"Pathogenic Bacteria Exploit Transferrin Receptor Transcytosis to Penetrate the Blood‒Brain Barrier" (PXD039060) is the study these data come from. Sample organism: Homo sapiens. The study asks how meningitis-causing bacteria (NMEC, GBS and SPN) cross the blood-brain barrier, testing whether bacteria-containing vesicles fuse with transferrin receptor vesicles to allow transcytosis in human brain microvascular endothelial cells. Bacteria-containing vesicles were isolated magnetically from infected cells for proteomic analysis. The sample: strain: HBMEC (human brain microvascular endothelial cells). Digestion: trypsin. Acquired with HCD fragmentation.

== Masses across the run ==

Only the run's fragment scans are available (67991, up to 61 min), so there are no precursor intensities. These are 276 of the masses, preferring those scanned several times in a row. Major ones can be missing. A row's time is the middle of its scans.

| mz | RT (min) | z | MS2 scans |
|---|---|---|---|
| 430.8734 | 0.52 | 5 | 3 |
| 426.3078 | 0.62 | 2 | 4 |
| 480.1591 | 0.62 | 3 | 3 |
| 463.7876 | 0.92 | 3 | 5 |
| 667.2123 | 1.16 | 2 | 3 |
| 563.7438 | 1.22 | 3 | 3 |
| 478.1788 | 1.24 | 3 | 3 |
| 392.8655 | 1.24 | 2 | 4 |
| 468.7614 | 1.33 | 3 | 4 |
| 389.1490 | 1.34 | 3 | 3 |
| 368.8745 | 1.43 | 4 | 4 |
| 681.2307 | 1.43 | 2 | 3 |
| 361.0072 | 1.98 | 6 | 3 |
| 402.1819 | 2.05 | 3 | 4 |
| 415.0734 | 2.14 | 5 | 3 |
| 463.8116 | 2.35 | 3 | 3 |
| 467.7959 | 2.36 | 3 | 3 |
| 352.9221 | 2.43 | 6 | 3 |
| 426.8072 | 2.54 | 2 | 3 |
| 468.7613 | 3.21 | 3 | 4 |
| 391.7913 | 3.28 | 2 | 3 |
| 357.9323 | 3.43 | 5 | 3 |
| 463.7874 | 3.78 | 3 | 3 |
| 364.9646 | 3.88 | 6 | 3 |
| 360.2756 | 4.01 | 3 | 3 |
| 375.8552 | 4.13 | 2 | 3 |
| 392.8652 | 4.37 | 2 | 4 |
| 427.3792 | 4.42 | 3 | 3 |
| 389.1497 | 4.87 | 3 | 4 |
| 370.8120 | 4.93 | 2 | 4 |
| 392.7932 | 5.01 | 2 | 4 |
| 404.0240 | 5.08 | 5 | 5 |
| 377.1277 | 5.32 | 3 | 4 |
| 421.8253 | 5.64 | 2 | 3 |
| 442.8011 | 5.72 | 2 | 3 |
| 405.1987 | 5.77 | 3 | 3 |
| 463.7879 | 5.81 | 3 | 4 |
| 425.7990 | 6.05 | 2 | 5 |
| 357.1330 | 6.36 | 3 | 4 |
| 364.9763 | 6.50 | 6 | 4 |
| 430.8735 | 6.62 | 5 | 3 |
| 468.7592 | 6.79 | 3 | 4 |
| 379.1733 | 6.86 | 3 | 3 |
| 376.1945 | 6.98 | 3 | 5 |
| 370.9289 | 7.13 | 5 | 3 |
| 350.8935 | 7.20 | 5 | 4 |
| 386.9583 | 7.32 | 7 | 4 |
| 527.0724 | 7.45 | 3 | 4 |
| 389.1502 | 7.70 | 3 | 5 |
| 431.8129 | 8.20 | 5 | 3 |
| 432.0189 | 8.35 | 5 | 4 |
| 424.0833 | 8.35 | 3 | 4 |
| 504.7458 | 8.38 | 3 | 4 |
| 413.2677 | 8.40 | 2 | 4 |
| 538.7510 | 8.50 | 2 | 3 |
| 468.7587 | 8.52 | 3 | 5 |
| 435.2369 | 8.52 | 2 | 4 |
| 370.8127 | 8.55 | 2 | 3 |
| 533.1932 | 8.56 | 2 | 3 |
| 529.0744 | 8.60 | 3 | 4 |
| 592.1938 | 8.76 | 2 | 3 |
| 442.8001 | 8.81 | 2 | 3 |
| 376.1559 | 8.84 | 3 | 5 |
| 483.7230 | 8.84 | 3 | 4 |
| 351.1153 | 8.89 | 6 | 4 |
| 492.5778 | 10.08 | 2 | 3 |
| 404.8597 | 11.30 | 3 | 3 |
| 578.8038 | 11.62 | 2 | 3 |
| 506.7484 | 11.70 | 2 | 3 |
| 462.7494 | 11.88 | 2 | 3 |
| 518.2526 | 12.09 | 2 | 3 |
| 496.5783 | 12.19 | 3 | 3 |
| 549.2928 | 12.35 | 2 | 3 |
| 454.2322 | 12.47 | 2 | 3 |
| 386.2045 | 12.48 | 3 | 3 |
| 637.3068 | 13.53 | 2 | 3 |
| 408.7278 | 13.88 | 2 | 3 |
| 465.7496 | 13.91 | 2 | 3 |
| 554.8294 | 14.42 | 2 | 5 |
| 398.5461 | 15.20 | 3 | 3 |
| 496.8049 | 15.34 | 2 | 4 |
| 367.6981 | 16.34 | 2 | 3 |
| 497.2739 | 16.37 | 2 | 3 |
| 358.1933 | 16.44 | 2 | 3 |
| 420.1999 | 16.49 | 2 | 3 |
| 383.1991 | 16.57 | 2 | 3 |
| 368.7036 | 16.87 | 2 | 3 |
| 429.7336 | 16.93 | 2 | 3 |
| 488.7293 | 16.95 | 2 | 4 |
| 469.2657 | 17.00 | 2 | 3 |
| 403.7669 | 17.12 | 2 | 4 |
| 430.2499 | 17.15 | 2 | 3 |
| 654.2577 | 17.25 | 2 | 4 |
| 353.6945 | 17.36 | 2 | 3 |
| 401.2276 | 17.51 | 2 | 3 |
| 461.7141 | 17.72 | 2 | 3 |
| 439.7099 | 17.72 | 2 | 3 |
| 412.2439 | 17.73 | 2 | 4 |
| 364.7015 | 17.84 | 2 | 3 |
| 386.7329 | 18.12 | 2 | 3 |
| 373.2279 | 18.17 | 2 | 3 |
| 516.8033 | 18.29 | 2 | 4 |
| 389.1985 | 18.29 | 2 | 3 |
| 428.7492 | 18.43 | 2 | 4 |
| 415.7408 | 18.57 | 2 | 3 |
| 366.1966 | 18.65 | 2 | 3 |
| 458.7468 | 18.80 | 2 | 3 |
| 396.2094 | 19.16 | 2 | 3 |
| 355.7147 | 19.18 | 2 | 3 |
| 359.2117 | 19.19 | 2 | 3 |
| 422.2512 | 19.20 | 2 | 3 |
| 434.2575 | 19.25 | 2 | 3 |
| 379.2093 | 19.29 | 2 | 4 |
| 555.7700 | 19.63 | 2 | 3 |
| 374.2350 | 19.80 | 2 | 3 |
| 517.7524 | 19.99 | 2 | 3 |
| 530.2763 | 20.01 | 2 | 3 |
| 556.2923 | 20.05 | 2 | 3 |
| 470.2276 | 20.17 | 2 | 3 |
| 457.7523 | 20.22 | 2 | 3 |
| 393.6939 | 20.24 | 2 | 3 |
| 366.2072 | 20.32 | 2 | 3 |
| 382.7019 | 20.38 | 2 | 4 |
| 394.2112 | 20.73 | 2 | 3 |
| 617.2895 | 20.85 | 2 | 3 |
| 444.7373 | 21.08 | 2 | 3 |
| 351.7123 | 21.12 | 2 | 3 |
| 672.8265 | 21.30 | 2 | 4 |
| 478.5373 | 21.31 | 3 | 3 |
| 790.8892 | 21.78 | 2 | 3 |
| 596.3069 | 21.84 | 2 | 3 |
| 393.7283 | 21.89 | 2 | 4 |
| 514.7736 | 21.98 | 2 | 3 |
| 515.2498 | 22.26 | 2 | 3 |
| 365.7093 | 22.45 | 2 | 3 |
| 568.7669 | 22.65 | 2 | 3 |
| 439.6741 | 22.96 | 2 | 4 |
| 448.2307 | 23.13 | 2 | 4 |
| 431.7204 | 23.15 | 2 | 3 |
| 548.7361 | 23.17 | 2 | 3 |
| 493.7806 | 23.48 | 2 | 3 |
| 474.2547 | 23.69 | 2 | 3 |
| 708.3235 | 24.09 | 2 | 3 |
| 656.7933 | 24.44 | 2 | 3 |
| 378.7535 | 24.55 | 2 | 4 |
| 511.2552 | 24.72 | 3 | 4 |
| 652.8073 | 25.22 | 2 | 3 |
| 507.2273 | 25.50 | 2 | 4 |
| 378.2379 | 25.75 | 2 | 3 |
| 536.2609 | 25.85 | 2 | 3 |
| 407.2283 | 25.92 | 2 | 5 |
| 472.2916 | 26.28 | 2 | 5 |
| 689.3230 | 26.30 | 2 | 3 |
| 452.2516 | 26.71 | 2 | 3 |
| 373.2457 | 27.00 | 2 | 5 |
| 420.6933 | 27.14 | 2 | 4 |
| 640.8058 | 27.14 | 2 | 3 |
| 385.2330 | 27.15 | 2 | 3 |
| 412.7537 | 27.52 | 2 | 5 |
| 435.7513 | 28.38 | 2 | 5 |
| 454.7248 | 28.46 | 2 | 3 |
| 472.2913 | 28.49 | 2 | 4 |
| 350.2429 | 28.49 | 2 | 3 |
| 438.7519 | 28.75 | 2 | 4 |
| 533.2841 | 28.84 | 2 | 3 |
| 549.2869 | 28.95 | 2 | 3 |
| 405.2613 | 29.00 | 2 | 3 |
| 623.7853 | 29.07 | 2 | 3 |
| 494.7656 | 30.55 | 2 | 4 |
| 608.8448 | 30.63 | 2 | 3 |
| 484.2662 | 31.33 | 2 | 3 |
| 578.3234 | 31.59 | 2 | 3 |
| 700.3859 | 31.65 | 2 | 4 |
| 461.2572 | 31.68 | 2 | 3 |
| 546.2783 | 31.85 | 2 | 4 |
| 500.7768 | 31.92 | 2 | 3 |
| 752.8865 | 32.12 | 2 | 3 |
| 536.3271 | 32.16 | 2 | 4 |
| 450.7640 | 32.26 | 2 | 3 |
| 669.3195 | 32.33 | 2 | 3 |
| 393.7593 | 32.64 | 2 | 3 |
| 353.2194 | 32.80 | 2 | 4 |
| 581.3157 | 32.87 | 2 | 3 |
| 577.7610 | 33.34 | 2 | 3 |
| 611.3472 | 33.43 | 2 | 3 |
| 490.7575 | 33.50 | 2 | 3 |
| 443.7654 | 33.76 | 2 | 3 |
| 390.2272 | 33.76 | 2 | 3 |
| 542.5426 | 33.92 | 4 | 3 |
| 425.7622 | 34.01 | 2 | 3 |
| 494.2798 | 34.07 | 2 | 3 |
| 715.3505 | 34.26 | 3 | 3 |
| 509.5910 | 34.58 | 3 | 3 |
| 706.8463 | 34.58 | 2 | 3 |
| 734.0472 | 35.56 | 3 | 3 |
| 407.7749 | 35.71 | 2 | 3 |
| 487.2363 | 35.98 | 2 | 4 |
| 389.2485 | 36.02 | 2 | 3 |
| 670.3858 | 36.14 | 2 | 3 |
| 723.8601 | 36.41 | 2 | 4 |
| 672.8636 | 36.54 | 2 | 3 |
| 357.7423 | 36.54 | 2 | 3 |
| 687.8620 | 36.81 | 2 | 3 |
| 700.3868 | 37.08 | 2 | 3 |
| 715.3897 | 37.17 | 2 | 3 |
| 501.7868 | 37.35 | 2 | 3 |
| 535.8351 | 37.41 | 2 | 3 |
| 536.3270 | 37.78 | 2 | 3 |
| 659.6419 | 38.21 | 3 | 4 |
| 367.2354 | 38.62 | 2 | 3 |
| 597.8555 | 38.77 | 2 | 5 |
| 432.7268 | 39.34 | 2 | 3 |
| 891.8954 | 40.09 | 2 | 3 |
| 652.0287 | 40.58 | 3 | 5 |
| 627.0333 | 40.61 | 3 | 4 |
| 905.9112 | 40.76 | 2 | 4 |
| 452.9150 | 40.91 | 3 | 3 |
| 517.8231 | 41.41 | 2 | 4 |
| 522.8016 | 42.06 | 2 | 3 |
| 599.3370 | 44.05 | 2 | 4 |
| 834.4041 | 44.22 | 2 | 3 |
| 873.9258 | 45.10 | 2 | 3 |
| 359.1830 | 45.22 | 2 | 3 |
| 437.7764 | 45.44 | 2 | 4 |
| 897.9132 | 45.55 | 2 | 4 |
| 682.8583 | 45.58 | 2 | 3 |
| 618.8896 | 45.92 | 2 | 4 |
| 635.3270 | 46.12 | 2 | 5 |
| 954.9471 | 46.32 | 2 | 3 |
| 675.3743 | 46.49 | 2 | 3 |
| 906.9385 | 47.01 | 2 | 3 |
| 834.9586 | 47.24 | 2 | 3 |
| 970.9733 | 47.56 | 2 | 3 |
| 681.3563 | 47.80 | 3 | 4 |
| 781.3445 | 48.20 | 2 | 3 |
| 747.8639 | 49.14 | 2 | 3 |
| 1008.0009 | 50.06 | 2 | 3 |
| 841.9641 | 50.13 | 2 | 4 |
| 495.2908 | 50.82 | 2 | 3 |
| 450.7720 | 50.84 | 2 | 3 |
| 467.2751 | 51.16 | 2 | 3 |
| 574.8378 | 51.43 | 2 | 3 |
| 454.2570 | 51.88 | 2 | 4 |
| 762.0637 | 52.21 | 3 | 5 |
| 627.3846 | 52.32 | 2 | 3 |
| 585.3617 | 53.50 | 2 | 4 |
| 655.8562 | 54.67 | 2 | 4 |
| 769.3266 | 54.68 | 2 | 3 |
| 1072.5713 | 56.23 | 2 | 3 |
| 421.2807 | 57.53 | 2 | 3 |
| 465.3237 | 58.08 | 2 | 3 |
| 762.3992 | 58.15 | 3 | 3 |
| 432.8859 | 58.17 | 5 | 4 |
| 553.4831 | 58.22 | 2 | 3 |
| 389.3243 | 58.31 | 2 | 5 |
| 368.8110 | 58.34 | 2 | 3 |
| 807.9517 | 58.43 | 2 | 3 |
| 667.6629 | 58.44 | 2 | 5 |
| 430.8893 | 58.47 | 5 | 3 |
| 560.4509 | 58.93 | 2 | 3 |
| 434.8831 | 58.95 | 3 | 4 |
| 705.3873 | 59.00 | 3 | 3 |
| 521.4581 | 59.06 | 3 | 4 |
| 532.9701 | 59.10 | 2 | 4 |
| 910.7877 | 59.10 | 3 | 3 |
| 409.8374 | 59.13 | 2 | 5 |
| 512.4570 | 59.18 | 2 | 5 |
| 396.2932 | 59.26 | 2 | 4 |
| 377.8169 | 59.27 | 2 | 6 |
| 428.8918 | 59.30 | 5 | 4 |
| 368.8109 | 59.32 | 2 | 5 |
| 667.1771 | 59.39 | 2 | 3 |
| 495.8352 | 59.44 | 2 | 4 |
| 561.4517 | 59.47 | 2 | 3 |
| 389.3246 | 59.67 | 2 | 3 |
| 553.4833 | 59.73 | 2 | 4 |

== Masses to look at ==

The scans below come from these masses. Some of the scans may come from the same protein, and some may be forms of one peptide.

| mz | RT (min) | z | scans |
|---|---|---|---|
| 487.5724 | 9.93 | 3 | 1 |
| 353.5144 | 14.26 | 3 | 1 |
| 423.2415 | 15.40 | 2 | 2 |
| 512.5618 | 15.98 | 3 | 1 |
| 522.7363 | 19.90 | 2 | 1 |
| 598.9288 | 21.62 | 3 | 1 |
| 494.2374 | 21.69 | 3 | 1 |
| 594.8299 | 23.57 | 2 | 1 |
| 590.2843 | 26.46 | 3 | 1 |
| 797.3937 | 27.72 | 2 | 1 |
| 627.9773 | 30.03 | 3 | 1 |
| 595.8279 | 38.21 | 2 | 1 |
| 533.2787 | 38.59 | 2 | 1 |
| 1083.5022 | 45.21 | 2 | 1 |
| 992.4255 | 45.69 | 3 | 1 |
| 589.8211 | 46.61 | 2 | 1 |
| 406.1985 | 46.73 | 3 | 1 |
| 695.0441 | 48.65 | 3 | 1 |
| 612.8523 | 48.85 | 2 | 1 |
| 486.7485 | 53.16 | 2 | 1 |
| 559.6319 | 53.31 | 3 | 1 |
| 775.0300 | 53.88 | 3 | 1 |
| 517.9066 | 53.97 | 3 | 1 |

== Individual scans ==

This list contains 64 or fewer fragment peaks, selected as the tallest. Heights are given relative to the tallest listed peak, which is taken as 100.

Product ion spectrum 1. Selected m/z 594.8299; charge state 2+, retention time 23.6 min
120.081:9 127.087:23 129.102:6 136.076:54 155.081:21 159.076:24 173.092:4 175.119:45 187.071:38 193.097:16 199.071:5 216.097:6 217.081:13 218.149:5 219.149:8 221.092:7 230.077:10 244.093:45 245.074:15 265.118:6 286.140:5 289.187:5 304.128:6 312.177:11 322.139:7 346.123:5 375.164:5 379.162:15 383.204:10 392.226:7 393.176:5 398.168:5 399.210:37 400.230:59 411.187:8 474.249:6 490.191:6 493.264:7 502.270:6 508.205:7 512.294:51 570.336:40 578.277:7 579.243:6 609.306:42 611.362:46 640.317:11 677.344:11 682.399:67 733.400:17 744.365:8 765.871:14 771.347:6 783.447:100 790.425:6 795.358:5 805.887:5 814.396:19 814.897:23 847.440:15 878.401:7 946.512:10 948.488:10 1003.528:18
Best match: EGVLIVHEHR
Conf.: 75%
Source protein: Cleavage and polyadenylation specificity factor subunit 5 (NUDT21, O43809), if the peptide is right
Fragment ions:
y1 +R 175.119
y2 +H 312.177
y4 +HE 578.277
y5 +V 677.344
y6 +I 790.425
b2 +EG 187.071
b3 +V 286.140
a2 159.076

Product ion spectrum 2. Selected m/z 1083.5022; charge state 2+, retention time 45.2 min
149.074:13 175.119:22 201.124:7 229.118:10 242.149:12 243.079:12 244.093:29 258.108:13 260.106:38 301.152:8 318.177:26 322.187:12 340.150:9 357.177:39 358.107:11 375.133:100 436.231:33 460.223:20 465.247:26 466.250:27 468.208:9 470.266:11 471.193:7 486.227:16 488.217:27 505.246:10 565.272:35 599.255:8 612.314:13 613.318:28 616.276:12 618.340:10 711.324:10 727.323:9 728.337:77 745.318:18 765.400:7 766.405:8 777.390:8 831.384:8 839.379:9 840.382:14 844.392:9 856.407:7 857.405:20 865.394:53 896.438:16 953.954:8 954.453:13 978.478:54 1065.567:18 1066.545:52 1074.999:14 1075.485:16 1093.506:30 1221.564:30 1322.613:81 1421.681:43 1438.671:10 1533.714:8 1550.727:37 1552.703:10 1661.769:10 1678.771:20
Best match: MQDLQEVTQDLHYENFR
Conf.: 99%
Source protein: Septin-2 (SEPTIN2, Q15019)
Fragment ions:
y1 +R 175.119
y2 +F 322.187
y3 +N 436.231
y4 +E 565.272
y5 +Y 728.337
y6 +H 865.394
y7 +L 978.478
y8 +D 1093.506
y9 +Q 1221.564
y10 +T 1322.613
y11 +V 1421.681
y12 +E 1550.727
y13 +Q 1678.771
y14++ +L 896.438
y15++ +D 953.954
b2 +MQ 260.106
b3 +D 375.133
b4 +L 488.217
b5 +Q 616.276
b6 +E 745.318
b7 +V 844.392
b12 1438.671
y13-NH3 1661.769
y13-NH3++ 831.384
b2-NH3 243.079
b3-NH3 358.107
b4-NH3 471.193
b5-NH3 599.255
b12-NH3++ 711.324
a4 460.223
internal VT 201.124
internal DL 229.118
internal LQ 242.149
internal QD 244.093
internal QE 258.108
internal QDL 357.177
y15++ isotope 954.453

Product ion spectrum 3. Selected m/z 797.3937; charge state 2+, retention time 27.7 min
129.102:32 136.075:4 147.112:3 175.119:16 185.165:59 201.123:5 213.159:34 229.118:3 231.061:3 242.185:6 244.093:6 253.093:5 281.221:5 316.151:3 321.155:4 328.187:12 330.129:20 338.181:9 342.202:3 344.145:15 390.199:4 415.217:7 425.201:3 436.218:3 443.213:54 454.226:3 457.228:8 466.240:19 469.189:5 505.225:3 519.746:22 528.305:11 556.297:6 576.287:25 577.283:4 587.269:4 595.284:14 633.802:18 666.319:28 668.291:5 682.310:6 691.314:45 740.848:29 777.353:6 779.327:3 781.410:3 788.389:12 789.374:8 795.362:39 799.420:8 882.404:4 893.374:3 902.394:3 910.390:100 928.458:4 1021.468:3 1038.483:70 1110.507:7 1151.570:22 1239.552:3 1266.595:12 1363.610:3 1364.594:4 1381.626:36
Best match: IVDDLKDEAEQYR
Conf.: 99%
Source protein: Splicing factor 3B subunit 1 (SF3B1, O75533)
Fragment ions:
y1 +R 175.119
y2 +Y 338.181
y3 +Q 466.240
y4 +E 595.284
y5 +A 666.319
y6 +E 795.362
y7 +D 910.390
y8 +K 1038.483
y8++ 519.746
y9 +L 1151.570
y9++ 576.287
y10 +D 1266.595
y10++ 633.802
y11 +D 1381.626
y11++ 691.314
y12++ +V 740.848
b2 +IV 213.159
b3 +D 328.187
b4 +D 443.213
b5 +L 556.297
b7 +KD 799.420
b8 +E 928.458
y2-NH3 321.155
y6-H2O 777.353
y11-H2O 1363.610
y11-NH3 1364.594
y11-H2O++ 682.310
b4-H2O 425.201
b7-H2O 781.410
a2 185.165
a4 415.217
a5 528.305
precursor-H2O++ 788.389
internal DL-CO 201.123
internal DL 229.118
internal DD 231.061
internal LK 242.185
internal VDD 330.129
internal DDL 344.145
immonium Y 136.075

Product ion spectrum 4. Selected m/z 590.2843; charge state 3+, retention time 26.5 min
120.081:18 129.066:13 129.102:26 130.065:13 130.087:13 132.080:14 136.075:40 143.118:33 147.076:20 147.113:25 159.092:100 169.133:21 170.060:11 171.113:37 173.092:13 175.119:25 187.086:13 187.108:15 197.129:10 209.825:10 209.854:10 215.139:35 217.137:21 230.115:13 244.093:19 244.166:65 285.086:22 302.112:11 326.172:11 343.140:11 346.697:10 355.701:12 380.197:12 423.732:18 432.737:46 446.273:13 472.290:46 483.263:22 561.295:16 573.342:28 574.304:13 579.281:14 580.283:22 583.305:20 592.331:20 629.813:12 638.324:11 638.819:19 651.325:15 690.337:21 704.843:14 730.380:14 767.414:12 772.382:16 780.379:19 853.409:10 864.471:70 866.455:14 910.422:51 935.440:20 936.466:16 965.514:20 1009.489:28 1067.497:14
Best match: SSWDQAETPGHTPSLR
Conf.: 99%
Source protein: Splicing factor 3B subunit 1 (SF3B1, O75533)
Fragment ions:
y1 +R 175.119
y4 +PSL 472.290
y5 +T 573.342
y6++ +H 355.701
y7 +G 767.414
y8 +P 864.471
y8++ 432.737
y9 +T 965.514
y9++ 483.263
y11++ +AE 583.305
y13++ +DQ 704.843
y6-H2O++ 346.697
y8-H2O++ 423.732
y11-H2O++ 574.304
y12-H2O++ 638.324
y12-NH3++ 638.819
b3-H2O 343.140
a2 147.076
immonium W 159.092

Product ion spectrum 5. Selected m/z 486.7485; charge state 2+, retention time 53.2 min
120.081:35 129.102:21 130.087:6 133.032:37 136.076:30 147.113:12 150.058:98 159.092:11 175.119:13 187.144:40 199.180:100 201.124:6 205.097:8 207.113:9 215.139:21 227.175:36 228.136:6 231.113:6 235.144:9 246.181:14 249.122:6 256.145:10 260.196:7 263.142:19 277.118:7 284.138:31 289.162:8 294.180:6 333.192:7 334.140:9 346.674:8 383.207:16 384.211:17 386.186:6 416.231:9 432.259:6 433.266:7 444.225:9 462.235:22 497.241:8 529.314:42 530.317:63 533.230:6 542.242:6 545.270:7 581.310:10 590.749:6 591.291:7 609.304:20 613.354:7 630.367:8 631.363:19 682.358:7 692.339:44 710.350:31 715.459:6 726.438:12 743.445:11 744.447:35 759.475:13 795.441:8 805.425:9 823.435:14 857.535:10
Best match: KGFEFTLM
Conf.: 99%
Source protein: Septin-2 (SEPTIN2, Q15019)
Fragment ions:
y1 +M 150.058
y2 +L 263.142
b3 +KGF 333.192
b4 +E 462.235
b5 +F 609.304
b6 +T 710.350
b7 +L 823.435
b4-H2O 444.225
b5-H2O 591.291
b6-H2O 692.339
b6-H2O++ 346.674
b7-H2O 805.425
a5 581.310
a6 682.358
a7 795.441
internal GFE 334.140
immonium F 120.081

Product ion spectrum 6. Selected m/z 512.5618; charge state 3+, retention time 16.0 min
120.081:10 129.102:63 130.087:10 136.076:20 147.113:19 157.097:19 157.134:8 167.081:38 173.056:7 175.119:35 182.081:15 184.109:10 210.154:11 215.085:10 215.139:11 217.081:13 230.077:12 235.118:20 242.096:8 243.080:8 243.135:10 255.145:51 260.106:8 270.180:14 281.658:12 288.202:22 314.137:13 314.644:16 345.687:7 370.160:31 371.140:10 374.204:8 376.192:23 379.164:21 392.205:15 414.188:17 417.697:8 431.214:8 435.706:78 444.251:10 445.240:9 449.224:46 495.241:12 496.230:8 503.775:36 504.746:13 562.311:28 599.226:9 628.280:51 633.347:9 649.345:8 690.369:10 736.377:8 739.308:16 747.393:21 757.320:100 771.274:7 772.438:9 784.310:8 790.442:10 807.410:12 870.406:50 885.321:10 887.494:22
Best match: QMQGGDGDGGALGHHV
Conf.: 99%
Source protein: Septin-2 (SEPTIN2, Q15019)
Fragment ions:
y2 +HV 255.145
y3 +H 392.205
y4 +G 449.224
y5 +L 562.311
y5++ 281.658
y6 +A 633.347
y7 +G 690.369
y7++ 345.687
y8 +G 747.393
b2 +QM 260.106
y4-H2O 431.214
b2-H2O 242.096
b2-NH3 243.080
b3-NH3 371.140
b6-H2O 599.226
b8-H2O 771.274
b10-H2O 885.321
internal GGD 230.077

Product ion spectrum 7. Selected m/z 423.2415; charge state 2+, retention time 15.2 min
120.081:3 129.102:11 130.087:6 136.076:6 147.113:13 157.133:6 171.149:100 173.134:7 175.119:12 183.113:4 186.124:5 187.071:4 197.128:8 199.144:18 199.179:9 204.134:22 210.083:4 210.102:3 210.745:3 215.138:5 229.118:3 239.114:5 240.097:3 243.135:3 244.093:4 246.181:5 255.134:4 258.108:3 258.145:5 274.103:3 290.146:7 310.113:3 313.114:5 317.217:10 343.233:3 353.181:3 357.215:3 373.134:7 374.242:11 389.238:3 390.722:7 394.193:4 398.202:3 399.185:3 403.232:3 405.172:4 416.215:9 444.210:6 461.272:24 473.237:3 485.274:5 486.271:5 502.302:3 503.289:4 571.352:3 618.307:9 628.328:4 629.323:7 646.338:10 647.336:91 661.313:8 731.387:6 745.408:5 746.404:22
Best match: VVGESGLGK
Conf.: 99%
Source protein: Septin-2 (SEPTIN2, Q15019) (or a close relative)
Fragment ions:
y1 +K 147.113
y2 +G 204.134
y3 +L 317.217
y4 +G 374.242
y5 +S 461.272
y7 +GE 647.336
y8 +V 746.404
b2 +VV 199.144
y1-H2O 129.102
y1-NH3 130.087
y2-H2O 186.124
y4-NH3 357.215
y7-H2O 629.323
a2 171.149
internal GE 187.071
internal SGL 258.145
internal GES 274.103

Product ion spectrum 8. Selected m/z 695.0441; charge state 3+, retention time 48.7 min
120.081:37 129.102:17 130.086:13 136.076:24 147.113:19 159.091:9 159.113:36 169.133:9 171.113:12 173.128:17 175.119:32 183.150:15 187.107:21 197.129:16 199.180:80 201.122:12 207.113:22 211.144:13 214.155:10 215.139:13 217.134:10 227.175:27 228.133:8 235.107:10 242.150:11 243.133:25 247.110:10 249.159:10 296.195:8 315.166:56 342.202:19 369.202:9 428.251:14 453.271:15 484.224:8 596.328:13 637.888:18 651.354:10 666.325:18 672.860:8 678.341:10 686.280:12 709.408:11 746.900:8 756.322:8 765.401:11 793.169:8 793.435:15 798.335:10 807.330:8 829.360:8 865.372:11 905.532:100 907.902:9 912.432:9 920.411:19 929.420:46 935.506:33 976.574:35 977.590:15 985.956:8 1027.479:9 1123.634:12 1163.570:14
Best match: SVQLYGPTNFAPVINHVAR
Conf.: 99%
Source protein: Copine-8 (CPNE8, Q86YQ8)
Fragment ions:
y1 +R 175.119
y5 596.328
y6 +I 709.408
y8 +PV 905.532
y8++ 453.271
y9 +A 976.574
y10 +F 1123.634
y14++ 746.900
b2 +SV 187.107
b3 +Q 315.166
b4 +L 428.251
a2 159.113
immonium F 120.081
immonium Y 136.076

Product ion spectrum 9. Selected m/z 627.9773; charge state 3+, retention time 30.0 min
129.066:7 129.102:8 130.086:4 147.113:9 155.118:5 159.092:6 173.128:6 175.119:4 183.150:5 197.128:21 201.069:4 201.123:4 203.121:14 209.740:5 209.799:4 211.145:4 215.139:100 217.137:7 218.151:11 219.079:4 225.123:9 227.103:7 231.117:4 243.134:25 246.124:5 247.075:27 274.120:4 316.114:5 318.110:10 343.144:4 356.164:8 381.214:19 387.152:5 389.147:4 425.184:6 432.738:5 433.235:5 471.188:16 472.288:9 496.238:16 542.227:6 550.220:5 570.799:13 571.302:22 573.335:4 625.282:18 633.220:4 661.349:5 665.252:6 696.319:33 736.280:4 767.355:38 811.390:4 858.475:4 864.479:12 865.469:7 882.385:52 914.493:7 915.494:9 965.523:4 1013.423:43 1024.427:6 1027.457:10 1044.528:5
Against scan 4, the neutral mass is about 113.08 Da heavier. Shared peaks include scan 4's y1, y4, y5, y8++ and y9.
Best match: LSSWDQAETPGHTPSLR
Conf.: 90%
Source protein: Splicing factor 3B subunit 1 (SF3B1, O75533)
Fragment ions:
y1 +R 175.119
y4 +PSL 472.288
y5 +T 573.335
y8++ +PGH 432.738
y9 +T 965.523
b2 +LS 201.123
a2 173.128
immonium W 159.092
Likely also present: EIMDAAEDYAK (2+, m/z 628.28): y1 147.113, y2 218.151, b2 243.134, y3 381.214, y4 496.238, y5 625.282, y6 696.319, y7 767.355, y8 882.385, y9 1013.423

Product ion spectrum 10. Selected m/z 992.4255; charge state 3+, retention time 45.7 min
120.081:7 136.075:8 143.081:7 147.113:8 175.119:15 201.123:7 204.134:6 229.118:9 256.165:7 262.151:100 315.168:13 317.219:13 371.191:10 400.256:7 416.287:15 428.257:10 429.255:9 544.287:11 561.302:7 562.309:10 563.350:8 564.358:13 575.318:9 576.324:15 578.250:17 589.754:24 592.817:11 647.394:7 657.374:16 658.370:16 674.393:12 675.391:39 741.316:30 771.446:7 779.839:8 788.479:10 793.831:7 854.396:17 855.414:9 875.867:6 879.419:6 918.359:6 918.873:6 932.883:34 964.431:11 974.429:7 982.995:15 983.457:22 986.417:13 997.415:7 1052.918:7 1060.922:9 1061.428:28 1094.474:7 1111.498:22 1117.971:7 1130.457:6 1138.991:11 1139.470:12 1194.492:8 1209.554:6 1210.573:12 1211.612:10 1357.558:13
Best match: AALDEAQGVGLDSTGYYDQEIYGGSDSR and a potassium ion in place of a proton (+37.956 Da), position not fixed by the fragments
Conf.: 40%
Source protein: Splicing factor 3B subunit 1 (SF3B1, O75533), if the peptide is right
Fragment ions:
y1 +R 175.119
y2 +S 262.151
y6 578.250
y7 +Y 741.316
y8 +I 854.396
y10 +QE 1111.498
y19++ 1060.922
b2 +AA 143.081
b3 +L 256.165
b4 +D 371.191
b9 855.414
y10-NH3 1094.474
y21-NH3++ 1130.457
y22-NH3++ 1194.492
precursor-H2O+++ 986.417
immonium Y 136.075

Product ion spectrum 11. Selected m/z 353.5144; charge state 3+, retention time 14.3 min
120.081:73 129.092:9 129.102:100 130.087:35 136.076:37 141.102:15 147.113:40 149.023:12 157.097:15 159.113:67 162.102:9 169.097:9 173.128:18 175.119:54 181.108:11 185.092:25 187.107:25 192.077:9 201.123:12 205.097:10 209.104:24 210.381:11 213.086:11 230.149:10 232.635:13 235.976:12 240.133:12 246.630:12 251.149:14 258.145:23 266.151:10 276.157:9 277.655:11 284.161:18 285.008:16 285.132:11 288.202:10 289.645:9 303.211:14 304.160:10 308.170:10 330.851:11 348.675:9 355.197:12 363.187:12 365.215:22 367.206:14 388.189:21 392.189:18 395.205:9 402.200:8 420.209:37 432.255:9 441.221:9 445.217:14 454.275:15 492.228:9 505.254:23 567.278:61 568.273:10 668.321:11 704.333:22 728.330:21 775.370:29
Best match: PSVAHFGSEK
Conf.: 99%
Source protein: E3 SUMO-protein ligase ZNF451 (ZNF451, Q9Y4E5)
Fragment ions:
y1 +K 147.113
y2 +E 276.157
y3 +S 363.187
y4 +G 420.209
y5 +F 567.278
y6 +H 704.333
y7 +A 775.370
y7++ 388.189
b2 +PS 185.092
b3 +V 284.161
b4 +A 355.197
b5++ +H 246.630
b7++ +FG 348.675
b8++ +S 392.189
y1-H2O 129.102
y1-NH3 130.087
y2-H2O 258.145
y4-H2O 402.200
b3-H2O 266.151
a2 157.097
internal VAH 308.170
internal SVAH 395.205
immonium F 120.081

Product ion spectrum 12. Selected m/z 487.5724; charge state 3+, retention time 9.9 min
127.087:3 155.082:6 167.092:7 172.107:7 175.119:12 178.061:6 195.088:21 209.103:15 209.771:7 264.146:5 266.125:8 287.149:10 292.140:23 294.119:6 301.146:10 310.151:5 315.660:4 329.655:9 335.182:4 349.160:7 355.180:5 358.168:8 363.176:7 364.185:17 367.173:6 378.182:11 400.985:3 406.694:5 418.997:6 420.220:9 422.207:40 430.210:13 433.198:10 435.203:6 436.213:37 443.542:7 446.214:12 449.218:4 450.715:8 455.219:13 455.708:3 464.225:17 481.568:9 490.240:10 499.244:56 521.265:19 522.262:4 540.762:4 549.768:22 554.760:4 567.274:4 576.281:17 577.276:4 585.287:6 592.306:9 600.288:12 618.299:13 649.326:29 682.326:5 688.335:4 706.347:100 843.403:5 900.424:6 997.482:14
Best match: PGHATPGHGGATSSAR
Conf.: 99%
Source protein: Splicing factor 3B subunit 1 (SF3B1, O75533)
Fragment ions:
y1 +R 175.119
y4 +SSA 420.220
y5 +T 521.265
y6 +A 592.306
y7 +G 649.326
y8 +G 706.347
y9 +H 843.403
y9++ 422.207
y10 +G 900.424
y10++ 450.715
y11 +P 997.482
y11++ 499.244
y12++ +T 549.768
y13++ +A 585.287
y14+++ +H 436.213
y15++ +G 682.326
y15+++ 455.219
b2 +PG 155.082
b3 +H 292.140
b4 +A 363.176
b5 +T 464.225
b7 +PG 618.299
b8++ +H 378.182
b9++ +G 406.694
b10++ +G 435.203
y8-H2O 688.335
y11-H2O++ 490.240
y12-H2O++ 540.762
y13-H2O++ 576.281
b5-H2O 446.214
b7-H2O 600.288
a2 127.087
a3 264.146
a4 335.182
precursor-H2O+++ 481.568
internal GH-CO 167.092
internal GH 195.088
internal HA 209.103
internal GHA 266.125
internal HAT 310.151
internal PGHG 349.160
internal GHAT 367.173

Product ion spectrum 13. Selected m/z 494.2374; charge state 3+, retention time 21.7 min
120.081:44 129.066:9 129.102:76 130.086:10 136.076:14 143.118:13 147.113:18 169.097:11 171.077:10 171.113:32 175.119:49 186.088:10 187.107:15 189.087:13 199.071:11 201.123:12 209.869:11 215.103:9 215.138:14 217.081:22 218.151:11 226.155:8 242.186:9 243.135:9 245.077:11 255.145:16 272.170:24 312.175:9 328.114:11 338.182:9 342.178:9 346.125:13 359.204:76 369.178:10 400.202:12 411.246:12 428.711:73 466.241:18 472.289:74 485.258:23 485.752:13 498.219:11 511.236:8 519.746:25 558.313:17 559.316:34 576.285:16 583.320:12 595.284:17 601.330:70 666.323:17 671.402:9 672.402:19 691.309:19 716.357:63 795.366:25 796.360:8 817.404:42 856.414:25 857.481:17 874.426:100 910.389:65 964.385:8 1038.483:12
Compared with scan 3, the neutral mass is about 113.08 Da lighter. Recurring here: that scan's y4, y5, y6, y7, y8, y8++, y9++ and y11++. Shifted by that mass: that scan's b3 to 215.103 (b2 here).
Best match: VDDLKDEAEQYR
Conf.: 99%
Source protein: Splicing factor 3B subunit 1 (SF3B1, O75533)
Fragment ions:
y1 +R 175.119
y2 +Y 338.182
y3 +Q 466.241
y4 +E 595.284
y5 +A 666.323
y6 +E 795.366
y7 +D 910.389
y8 +K 1038.483
y8++ 519.746
y9++ +L 576.285
y11++ +DD 691.309
b2 +VD 215.103
y8-NH3++ 511.236
a2 187.107
immonium Y 136.076

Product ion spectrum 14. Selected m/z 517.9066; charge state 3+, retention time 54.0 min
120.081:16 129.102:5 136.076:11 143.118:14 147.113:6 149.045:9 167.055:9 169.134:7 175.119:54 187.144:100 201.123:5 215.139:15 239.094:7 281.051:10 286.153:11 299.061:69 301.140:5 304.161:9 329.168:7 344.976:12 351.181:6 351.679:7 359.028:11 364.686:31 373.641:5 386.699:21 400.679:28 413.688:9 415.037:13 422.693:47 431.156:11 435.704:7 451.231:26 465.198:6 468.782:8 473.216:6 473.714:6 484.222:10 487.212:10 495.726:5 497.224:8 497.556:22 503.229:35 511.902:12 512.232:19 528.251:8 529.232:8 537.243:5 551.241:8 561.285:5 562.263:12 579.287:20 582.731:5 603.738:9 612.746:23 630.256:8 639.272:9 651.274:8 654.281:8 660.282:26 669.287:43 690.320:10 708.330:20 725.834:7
Best match: TIISYIDEQFER, carrying a calcium ion in place of two protons (+37.947 Da) at an undetermined site
Conf.: 90%
Source protein: Septin-2 (SEPTIN2, Q15019)
Fragment ions:
y1 +R 175.119
y2 +E 304.161
y3 +F 451.231
y4 +Q 579.287
y5 +E 708.330
y6++ +D[Cation:Ca] 431.156
y9++ +SYI 612.746
y10++ +I 669.287
y11++ +I 725.834
y11+++ 484.222
b2 +TI 215.139
y2-H2O 286.153
y4-NH3 562.263
y5-H2O 690.320
y9-H2O++ 603.738
y10-H2O++ 660.282
a2 187.144
precursor-H2O+++ 511.902
precursor-NH3+++ 512.232
internal IS 201.123
immonium F 120.081
immonium Y 136.076

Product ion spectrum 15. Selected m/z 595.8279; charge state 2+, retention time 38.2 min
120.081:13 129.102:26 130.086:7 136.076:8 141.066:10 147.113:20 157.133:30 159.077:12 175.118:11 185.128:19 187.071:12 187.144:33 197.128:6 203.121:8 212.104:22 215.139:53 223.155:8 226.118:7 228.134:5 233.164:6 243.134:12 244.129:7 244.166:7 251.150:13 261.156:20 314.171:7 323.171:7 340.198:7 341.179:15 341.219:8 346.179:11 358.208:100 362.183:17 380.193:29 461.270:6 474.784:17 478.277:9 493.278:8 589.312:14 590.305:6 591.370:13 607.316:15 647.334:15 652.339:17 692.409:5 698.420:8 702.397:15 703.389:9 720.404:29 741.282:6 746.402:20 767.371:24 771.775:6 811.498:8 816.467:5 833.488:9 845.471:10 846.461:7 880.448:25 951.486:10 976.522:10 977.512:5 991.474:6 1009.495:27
Relative to scan 7, the neutral mass is about 345.17 Da heavier. Shared peaks include scan 7's y1, y5, y7 and y8.
Best match: TLMVVGESGLGK
Conf.: 98%
Source protein: Septin-2 (SEPTIN2, Q15019) (or a close relative)
Fragment ions:
y1 +K 147.113
y5 461.270
y7 +GE 647.334
y8 +V 746.402
y9 +V 845.471
b2 +TL 215.139
b3 +M 346.179
y1-H2O 129.102
y1-NH3 130.086
b2-H2O 197.128
a2 187.144
internal GLG 228.134

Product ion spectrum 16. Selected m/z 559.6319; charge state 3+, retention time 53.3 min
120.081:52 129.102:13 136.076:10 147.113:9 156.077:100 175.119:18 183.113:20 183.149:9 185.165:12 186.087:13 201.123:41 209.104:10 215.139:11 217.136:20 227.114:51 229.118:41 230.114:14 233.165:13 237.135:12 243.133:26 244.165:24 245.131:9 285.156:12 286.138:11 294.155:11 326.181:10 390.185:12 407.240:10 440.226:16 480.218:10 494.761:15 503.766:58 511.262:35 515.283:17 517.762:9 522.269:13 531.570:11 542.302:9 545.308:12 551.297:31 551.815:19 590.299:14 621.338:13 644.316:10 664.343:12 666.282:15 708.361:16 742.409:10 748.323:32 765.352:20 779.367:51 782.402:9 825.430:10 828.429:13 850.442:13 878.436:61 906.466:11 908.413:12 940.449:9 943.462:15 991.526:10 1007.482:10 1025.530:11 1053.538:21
Best match: IDLGVHVDGFIANVAH
Conf.: 99%
Source protein: Proliferation-associated protein 2G4 (PA2G4, Q9UQ80)
Fragment ions:
y1 +H 156.077
y2 +A 227.114
y3 +V 326.181
y4 +N 440.226
y5 +A 511.262
y8 +GFI 828.429
y9 +D 943.462
y11++ +HV 590.299
y15++ 782.402
b2 +ID 229.118
b9 906.466
b10 +F 1053.538
y2-H2O 209.104
a2 201.123
internal ANV 285.156
internal DLG 286.138
internal GVH 294.155
internal LGVH 407.240
immonium F 120.081

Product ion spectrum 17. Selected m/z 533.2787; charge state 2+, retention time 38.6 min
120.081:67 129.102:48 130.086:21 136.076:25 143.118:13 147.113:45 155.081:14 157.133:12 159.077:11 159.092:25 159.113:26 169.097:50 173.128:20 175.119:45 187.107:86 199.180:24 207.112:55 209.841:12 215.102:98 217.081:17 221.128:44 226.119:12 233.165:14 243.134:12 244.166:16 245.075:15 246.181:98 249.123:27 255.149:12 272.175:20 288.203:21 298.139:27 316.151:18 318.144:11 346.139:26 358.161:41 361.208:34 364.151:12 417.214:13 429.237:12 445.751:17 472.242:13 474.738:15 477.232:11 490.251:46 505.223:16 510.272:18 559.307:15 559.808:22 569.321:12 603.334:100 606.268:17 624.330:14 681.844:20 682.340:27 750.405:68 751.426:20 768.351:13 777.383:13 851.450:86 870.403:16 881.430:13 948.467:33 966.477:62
Best match: VDTFLEDVK
Conf.: 99%
Source protein: Alpha-1-antiproteinase (SERPINA1, P34955, Bos taurus), a common contaminant
Fragment ions:
y1 +K 147.113
y2 +V 246.181
y3 +D 361.208
y4 +E 490.251
y5 +L 603.334
y6 +F 750.405
y7 +T 851.450
y8 +D 966.477
b2 +VD 215.102
b3 +T 316.151
y1-H2O 129.102
y1-NH3 130.086
y4-H2O 472.242
y8-H2O 948.467
y8-H2O++ 474.738
b3-H2O 298.139
a2 187.107
internal DT 217.081
internal TF-CO 221.128
internal LE 243.134
internal ED 245.075
internal TF 249.123
internal DTF-H2O 346.139
internal LED 358.161
internal DTF 364.151
internal DTFL 477.232
immonium F 120.081

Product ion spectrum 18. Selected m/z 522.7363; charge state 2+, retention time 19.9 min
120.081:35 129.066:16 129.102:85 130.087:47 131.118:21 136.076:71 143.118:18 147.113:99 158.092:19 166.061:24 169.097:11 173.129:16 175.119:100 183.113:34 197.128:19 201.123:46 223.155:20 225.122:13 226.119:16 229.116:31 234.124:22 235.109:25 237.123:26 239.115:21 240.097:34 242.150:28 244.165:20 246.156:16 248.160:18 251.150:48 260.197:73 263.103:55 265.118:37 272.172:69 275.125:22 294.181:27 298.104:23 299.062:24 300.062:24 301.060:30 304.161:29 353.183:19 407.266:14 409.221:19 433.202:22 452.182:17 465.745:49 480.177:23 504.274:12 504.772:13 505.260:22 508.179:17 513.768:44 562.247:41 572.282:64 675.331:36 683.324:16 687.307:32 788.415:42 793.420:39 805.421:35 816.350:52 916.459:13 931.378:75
Best match: IDEDYYAR
Conf.: 99%
Source protein: Splicing factor 3B subunit 1 (SF3B1, O75533)
Fragment ions:
y1 +R 175.119
y2 +A 246.156
y3 +Y 409.221
y4 +Y 572.282
y5 +D 687.307
y6 +E 816.350
y7 +D 931.378
b2 +ID 229.116
y1-NH3 158.092
a2 201.123
immonium Y 136.076

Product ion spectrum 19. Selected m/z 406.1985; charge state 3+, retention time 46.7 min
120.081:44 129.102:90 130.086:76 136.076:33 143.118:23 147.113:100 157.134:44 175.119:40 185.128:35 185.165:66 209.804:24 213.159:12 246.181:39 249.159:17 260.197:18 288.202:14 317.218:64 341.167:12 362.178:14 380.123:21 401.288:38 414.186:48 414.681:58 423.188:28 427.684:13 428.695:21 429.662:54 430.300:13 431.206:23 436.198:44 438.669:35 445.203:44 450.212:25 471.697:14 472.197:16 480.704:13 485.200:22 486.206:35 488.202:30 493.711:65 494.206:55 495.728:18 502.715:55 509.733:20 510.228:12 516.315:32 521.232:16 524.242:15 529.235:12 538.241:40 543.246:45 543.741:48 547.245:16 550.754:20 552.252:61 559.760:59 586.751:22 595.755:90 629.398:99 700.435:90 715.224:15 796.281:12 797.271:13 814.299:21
Best match: LVDTFLEDVK + a calcium ion in place of two protons (+37.947 Da) (site open)
Conf.: 90%
Source protein: Alpha-1-antiproteinase (SERPINA1, P34955, Bos taurus), a common contaminant
Fragment ions:
y1 +K 147.113
y2 +V 246.181
y7++ 445.203
y8++ +D 502.715
y9++ +V 552.252
b2 +LV 213.159
y1-H2O 129.102
y1-NH3 130.086
y7-H2O++ 436.198
y8-H2O++ 493.711
y8-NH3++ 494.206
y9-H2O++ 543.246
y9-NH3++ 543.741
a2 185.165
immonium F 120.081

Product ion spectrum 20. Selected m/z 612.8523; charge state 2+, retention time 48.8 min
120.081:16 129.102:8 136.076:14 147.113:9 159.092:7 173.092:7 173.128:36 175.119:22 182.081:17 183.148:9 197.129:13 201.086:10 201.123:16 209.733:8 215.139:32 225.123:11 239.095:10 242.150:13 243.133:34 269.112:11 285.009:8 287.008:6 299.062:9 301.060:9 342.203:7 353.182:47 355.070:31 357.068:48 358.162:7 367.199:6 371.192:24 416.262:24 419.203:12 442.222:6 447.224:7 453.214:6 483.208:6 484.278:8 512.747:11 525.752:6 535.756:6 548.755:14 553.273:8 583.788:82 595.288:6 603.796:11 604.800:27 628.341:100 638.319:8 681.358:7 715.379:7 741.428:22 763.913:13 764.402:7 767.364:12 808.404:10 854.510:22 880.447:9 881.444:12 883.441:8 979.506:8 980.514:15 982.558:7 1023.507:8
Best match: ELQLIPDQLR
Conf.: 99%
Source protein: Nuclear pore complex protein Nup88 (NUP88, Q99567)
Fragment ions:
y1 +R 175.119
y3 +QL 416.262
y5 +PD 628.341
y6 +I 741.428
y7 +L 854.510
y8 +Q 982.558
b2 +EL 243.133
b3 +Q 371.192
b4 +L 484.278
b2-H2O 225.123
b3-H2O 353.182
a2 215.139

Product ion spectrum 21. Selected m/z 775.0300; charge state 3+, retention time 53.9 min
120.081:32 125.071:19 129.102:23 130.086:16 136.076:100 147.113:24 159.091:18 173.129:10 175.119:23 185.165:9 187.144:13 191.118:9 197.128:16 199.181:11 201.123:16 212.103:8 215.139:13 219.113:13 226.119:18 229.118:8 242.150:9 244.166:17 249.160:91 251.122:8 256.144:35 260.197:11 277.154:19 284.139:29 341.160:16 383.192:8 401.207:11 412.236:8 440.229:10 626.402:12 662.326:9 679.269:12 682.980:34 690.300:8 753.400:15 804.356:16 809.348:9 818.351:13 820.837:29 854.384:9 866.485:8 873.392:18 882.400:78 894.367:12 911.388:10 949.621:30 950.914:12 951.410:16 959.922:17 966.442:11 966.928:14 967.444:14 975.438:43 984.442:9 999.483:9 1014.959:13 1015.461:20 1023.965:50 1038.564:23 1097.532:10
Best match: LYPWGVVEVENPEHNDFLK, carrying a calcium ion in place of two protons (+37.947 Da) at an undetermined site
Conf.: 40%
Source protein: Septin-2 (SEPTIN2, Q15019), if the peptide is right
Fragment ions:
y1 +K 147.113
y2 +L 260.197
y8 999.483
y11++ +VE[Cation:Ca]N 690.300
y13++ +VE 804.356
y15++ +GV 882.400
y16++ +W 975.438
y17++ +P 1023.965
y17+++ 682.980
b2 +LY 277.154
y1-H2O 129.102
y1-NH3 130.086
y15-H2O++ 873.392
y16-H2O++ 966.442
y16-NH3++ 966.928
y17-H2O++ 1014.959
y17-NH3++ 1015.461
a2 249.160
internal VE-CO 201.123
internal NP 212.103
internal VE 229.118
internal PW-CO 256.144
internal PW 284.139
internal PWG 341.160
internal PWGV 440.229
immonium F 120.081
immonium Y 136.076
immonium W 159.091

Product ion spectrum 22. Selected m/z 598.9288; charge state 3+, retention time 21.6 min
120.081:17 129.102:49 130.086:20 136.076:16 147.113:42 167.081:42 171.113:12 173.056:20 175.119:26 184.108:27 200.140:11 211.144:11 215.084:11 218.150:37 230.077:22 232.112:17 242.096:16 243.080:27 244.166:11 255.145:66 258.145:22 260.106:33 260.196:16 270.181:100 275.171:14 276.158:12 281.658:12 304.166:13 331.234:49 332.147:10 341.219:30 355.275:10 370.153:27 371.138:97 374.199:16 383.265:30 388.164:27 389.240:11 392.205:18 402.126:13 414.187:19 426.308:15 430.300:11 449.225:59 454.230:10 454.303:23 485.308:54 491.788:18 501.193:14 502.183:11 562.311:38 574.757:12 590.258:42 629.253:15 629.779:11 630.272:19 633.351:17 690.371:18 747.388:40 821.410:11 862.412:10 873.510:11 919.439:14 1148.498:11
Against scan 6, this peptide measures about 259.10 Da heavier. Recurring here: scan 6's y2, y3, y4, y5, y5++, y6, y7 and y8.
Best match: QMQMQGGDGDGGALGHHV
Conf.: 99%
Source protein: Septin-2 (SEPTIN2, Q15019)
Fragment ions:
y2 +HV 255.145
y3 +H 392.205
y4 +G 449.225
y5 +L 562.311
y5++ 281.658
y6 +A 633.351
y7 +G 690.371
y8 +G 747.388
y8++ 374.199
y9 +D 862.412
y10 +G 919.439
y13 +GGD 1148.498
y13++ 574.757
b2 +QM 260.106
b3 +Q 388.164
y14-H2O++ 629.779
y14-NH3++ 630.272
b2-H2O 242.096
b2-NH3 243.080
b3-H2O 370.153
b3-NH3 371.138
b4-H2O 501.193
b4-NH3 502.183
b5-H2O 629.253
a2 232.112
internal LG 171.113
internal GD 173.056
internal GGD 230.077
internal GHH 332.147

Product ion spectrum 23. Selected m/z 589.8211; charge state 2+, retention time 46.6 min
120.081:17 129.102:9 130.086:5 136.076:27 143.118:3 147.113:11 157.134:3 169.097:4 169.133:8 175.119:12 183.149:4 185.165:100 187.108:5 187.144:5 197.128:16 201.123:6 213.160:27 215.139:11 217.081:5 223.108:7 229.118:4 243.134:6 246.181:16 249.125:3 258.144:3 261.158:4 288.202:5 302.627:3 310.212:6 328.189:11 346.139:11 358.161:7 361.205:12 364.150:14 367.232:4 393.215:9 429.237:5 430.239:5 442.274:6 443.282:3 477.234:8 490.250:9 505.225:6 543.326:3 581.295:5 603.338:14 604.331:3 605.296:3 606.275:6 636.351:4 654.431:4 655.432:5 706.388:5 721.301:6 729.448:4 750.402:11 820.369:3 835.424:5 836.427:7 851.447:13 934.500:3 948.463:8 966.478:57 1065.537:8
Relative to scan 19, the neutral mass is about 37.95 Da lighter. Shared peaks include scan 19's b2, y1 and y2.
Best match: LVDTFLEDVK
Conf.: 99%
Source protein: Alpha-1-antiproteinase (SERPINA1, P34955, Bos taurus), a common contaminant
Fragment ions:
y1 +K 147.113
y2 +V 246.181
y3 +D 361.205
y4 +E 490.250
y5 +L 603.338
y6 +F 750.402
y7 +T 851.447
y8 +D 966.478
y9 +V 1065.537
b2 +LV 213.160
b3 +D 328.189
b4 +T 429.237
y1-H2O 129.102
y1-NH3 130.086
y8-H2O 948.463
a2 185.165
internal LE-CO 215.139
internal DT 217.081
internal LE 243.134
internal TF 249.125
internal FL 261.158
internal DTF-H2O 346.139
internal LED 358.161
internal DTF 364.150
internal DTFL 477.234
internal FLED 505.225
immonium F 120.081

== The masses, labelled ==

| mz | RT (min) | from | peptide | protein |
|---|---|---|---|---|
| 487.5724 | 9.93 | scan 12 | PGHATPGHGGATSSAR | SF3B1 |
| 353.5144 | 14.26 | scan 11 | PSVAHFGSEK | ZNF451 |
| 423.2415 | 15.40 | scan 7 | VVGESGLGK | SEPTIN2 (or a close relative) |
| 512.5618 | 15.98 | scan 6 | QMQGGDGDGGALGHHV | SEPTIN2 |
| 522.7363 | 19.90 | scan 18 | IDEDYYAR | SF3B1 |
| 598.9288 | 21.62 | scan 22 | QMQMQGGDGDGGALGHHV | SEPTIN2 |
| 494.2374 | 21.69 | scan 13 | VDDLKDEAEQYR | SF3B1 |
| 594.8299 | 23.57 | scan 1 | EGVLIVHEHR (uncertain) | NUDT21, if the peptide is right |
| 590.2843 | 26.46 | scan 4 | SSWDQAETPGHTPSLR | SF3B1 |
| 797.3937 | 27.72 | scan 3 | IVDDLKDEAEQYR | SF3B1 |
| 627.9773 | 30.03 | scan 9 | LSSWDQAETPGHTPSLR | SF3B1 |
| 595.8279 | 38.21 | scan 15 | TLMVVGESGLGK | SEPTIN2 (or a close relative) |
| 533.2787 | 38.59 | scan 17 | VDTFLEDVK | SERPINA1 of Bos taurus, a contaminant |
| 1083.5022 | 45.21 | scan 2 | MQDLQEVTQDLHYENFR | SEPTIN2 |
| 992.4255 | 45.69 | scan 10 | AALDEAQGVGLDSTGYYDQEIYGGSDSR plus a potassium ion in place of a proton (+37.956 Da), site not determined (only a guess) | SF3B1, if the peptide is right |
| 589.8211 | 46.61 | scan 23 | LVDTFLEDVK | SERPINA1 of Bos taurus, a contaminant |
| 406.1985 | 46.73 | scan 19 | LVDTFLEDVK with a calcium ion in place of two protons (+37.947 Da) (unlocalised) | SERPINA1 of Bos taurus, a contaminant |
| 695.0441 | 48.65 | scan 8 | SVQLYGPTNFAPVINHVAR | CPNE8 |
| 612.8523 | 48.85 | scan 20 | ELQLIPDQLR | NUP88 |
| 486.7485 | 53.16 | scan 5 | KGFEFTLM | SEPTIN2 |
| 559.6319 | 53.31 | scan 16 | IDLGVHVDGFIANVAH | PA2G4 |
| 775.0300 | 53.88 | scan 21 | LYPWGVVEVENPEHNDFLK plus a calcium ion in place of two protons (+37.947 Da), site not determined (only a guess) | SEPTIN2, if the peptide is right |
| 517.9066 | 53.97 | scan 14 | TIISYIDEQFER with a calcium ion in place of two protons (+37.947 Da) (unlocalised) | SEPTIN2 |

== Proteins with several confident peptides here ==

- Scans 2, 5, 6, 7, 14, 15 and 22: 7 peptides of Septin-2 (SEPTIN2, Q15019). These scans cover residues 34-50, 117-128, 284-300 and 344-361 of its 361 residues. 2 of the peptides could also come from a close relative. Scan 21 may belong here too.
- Scans 3, 4, 9, 12, 13 and 18: 6 peptides of Splicing factor 3B subunit 1 (SF3B1, O75533). These scans cover residues 215-231, 274-289, 583-590 and 853-865 of its 1304 residues. Scan 10 may belong here too.
- Scans 17, 19 and 23: 2 peptides of Alpha-1-antiproteinase (SERPINA1, P34955, Bos taurus), a common contaminant. These scans cover residues 148-157 of its 416 residues.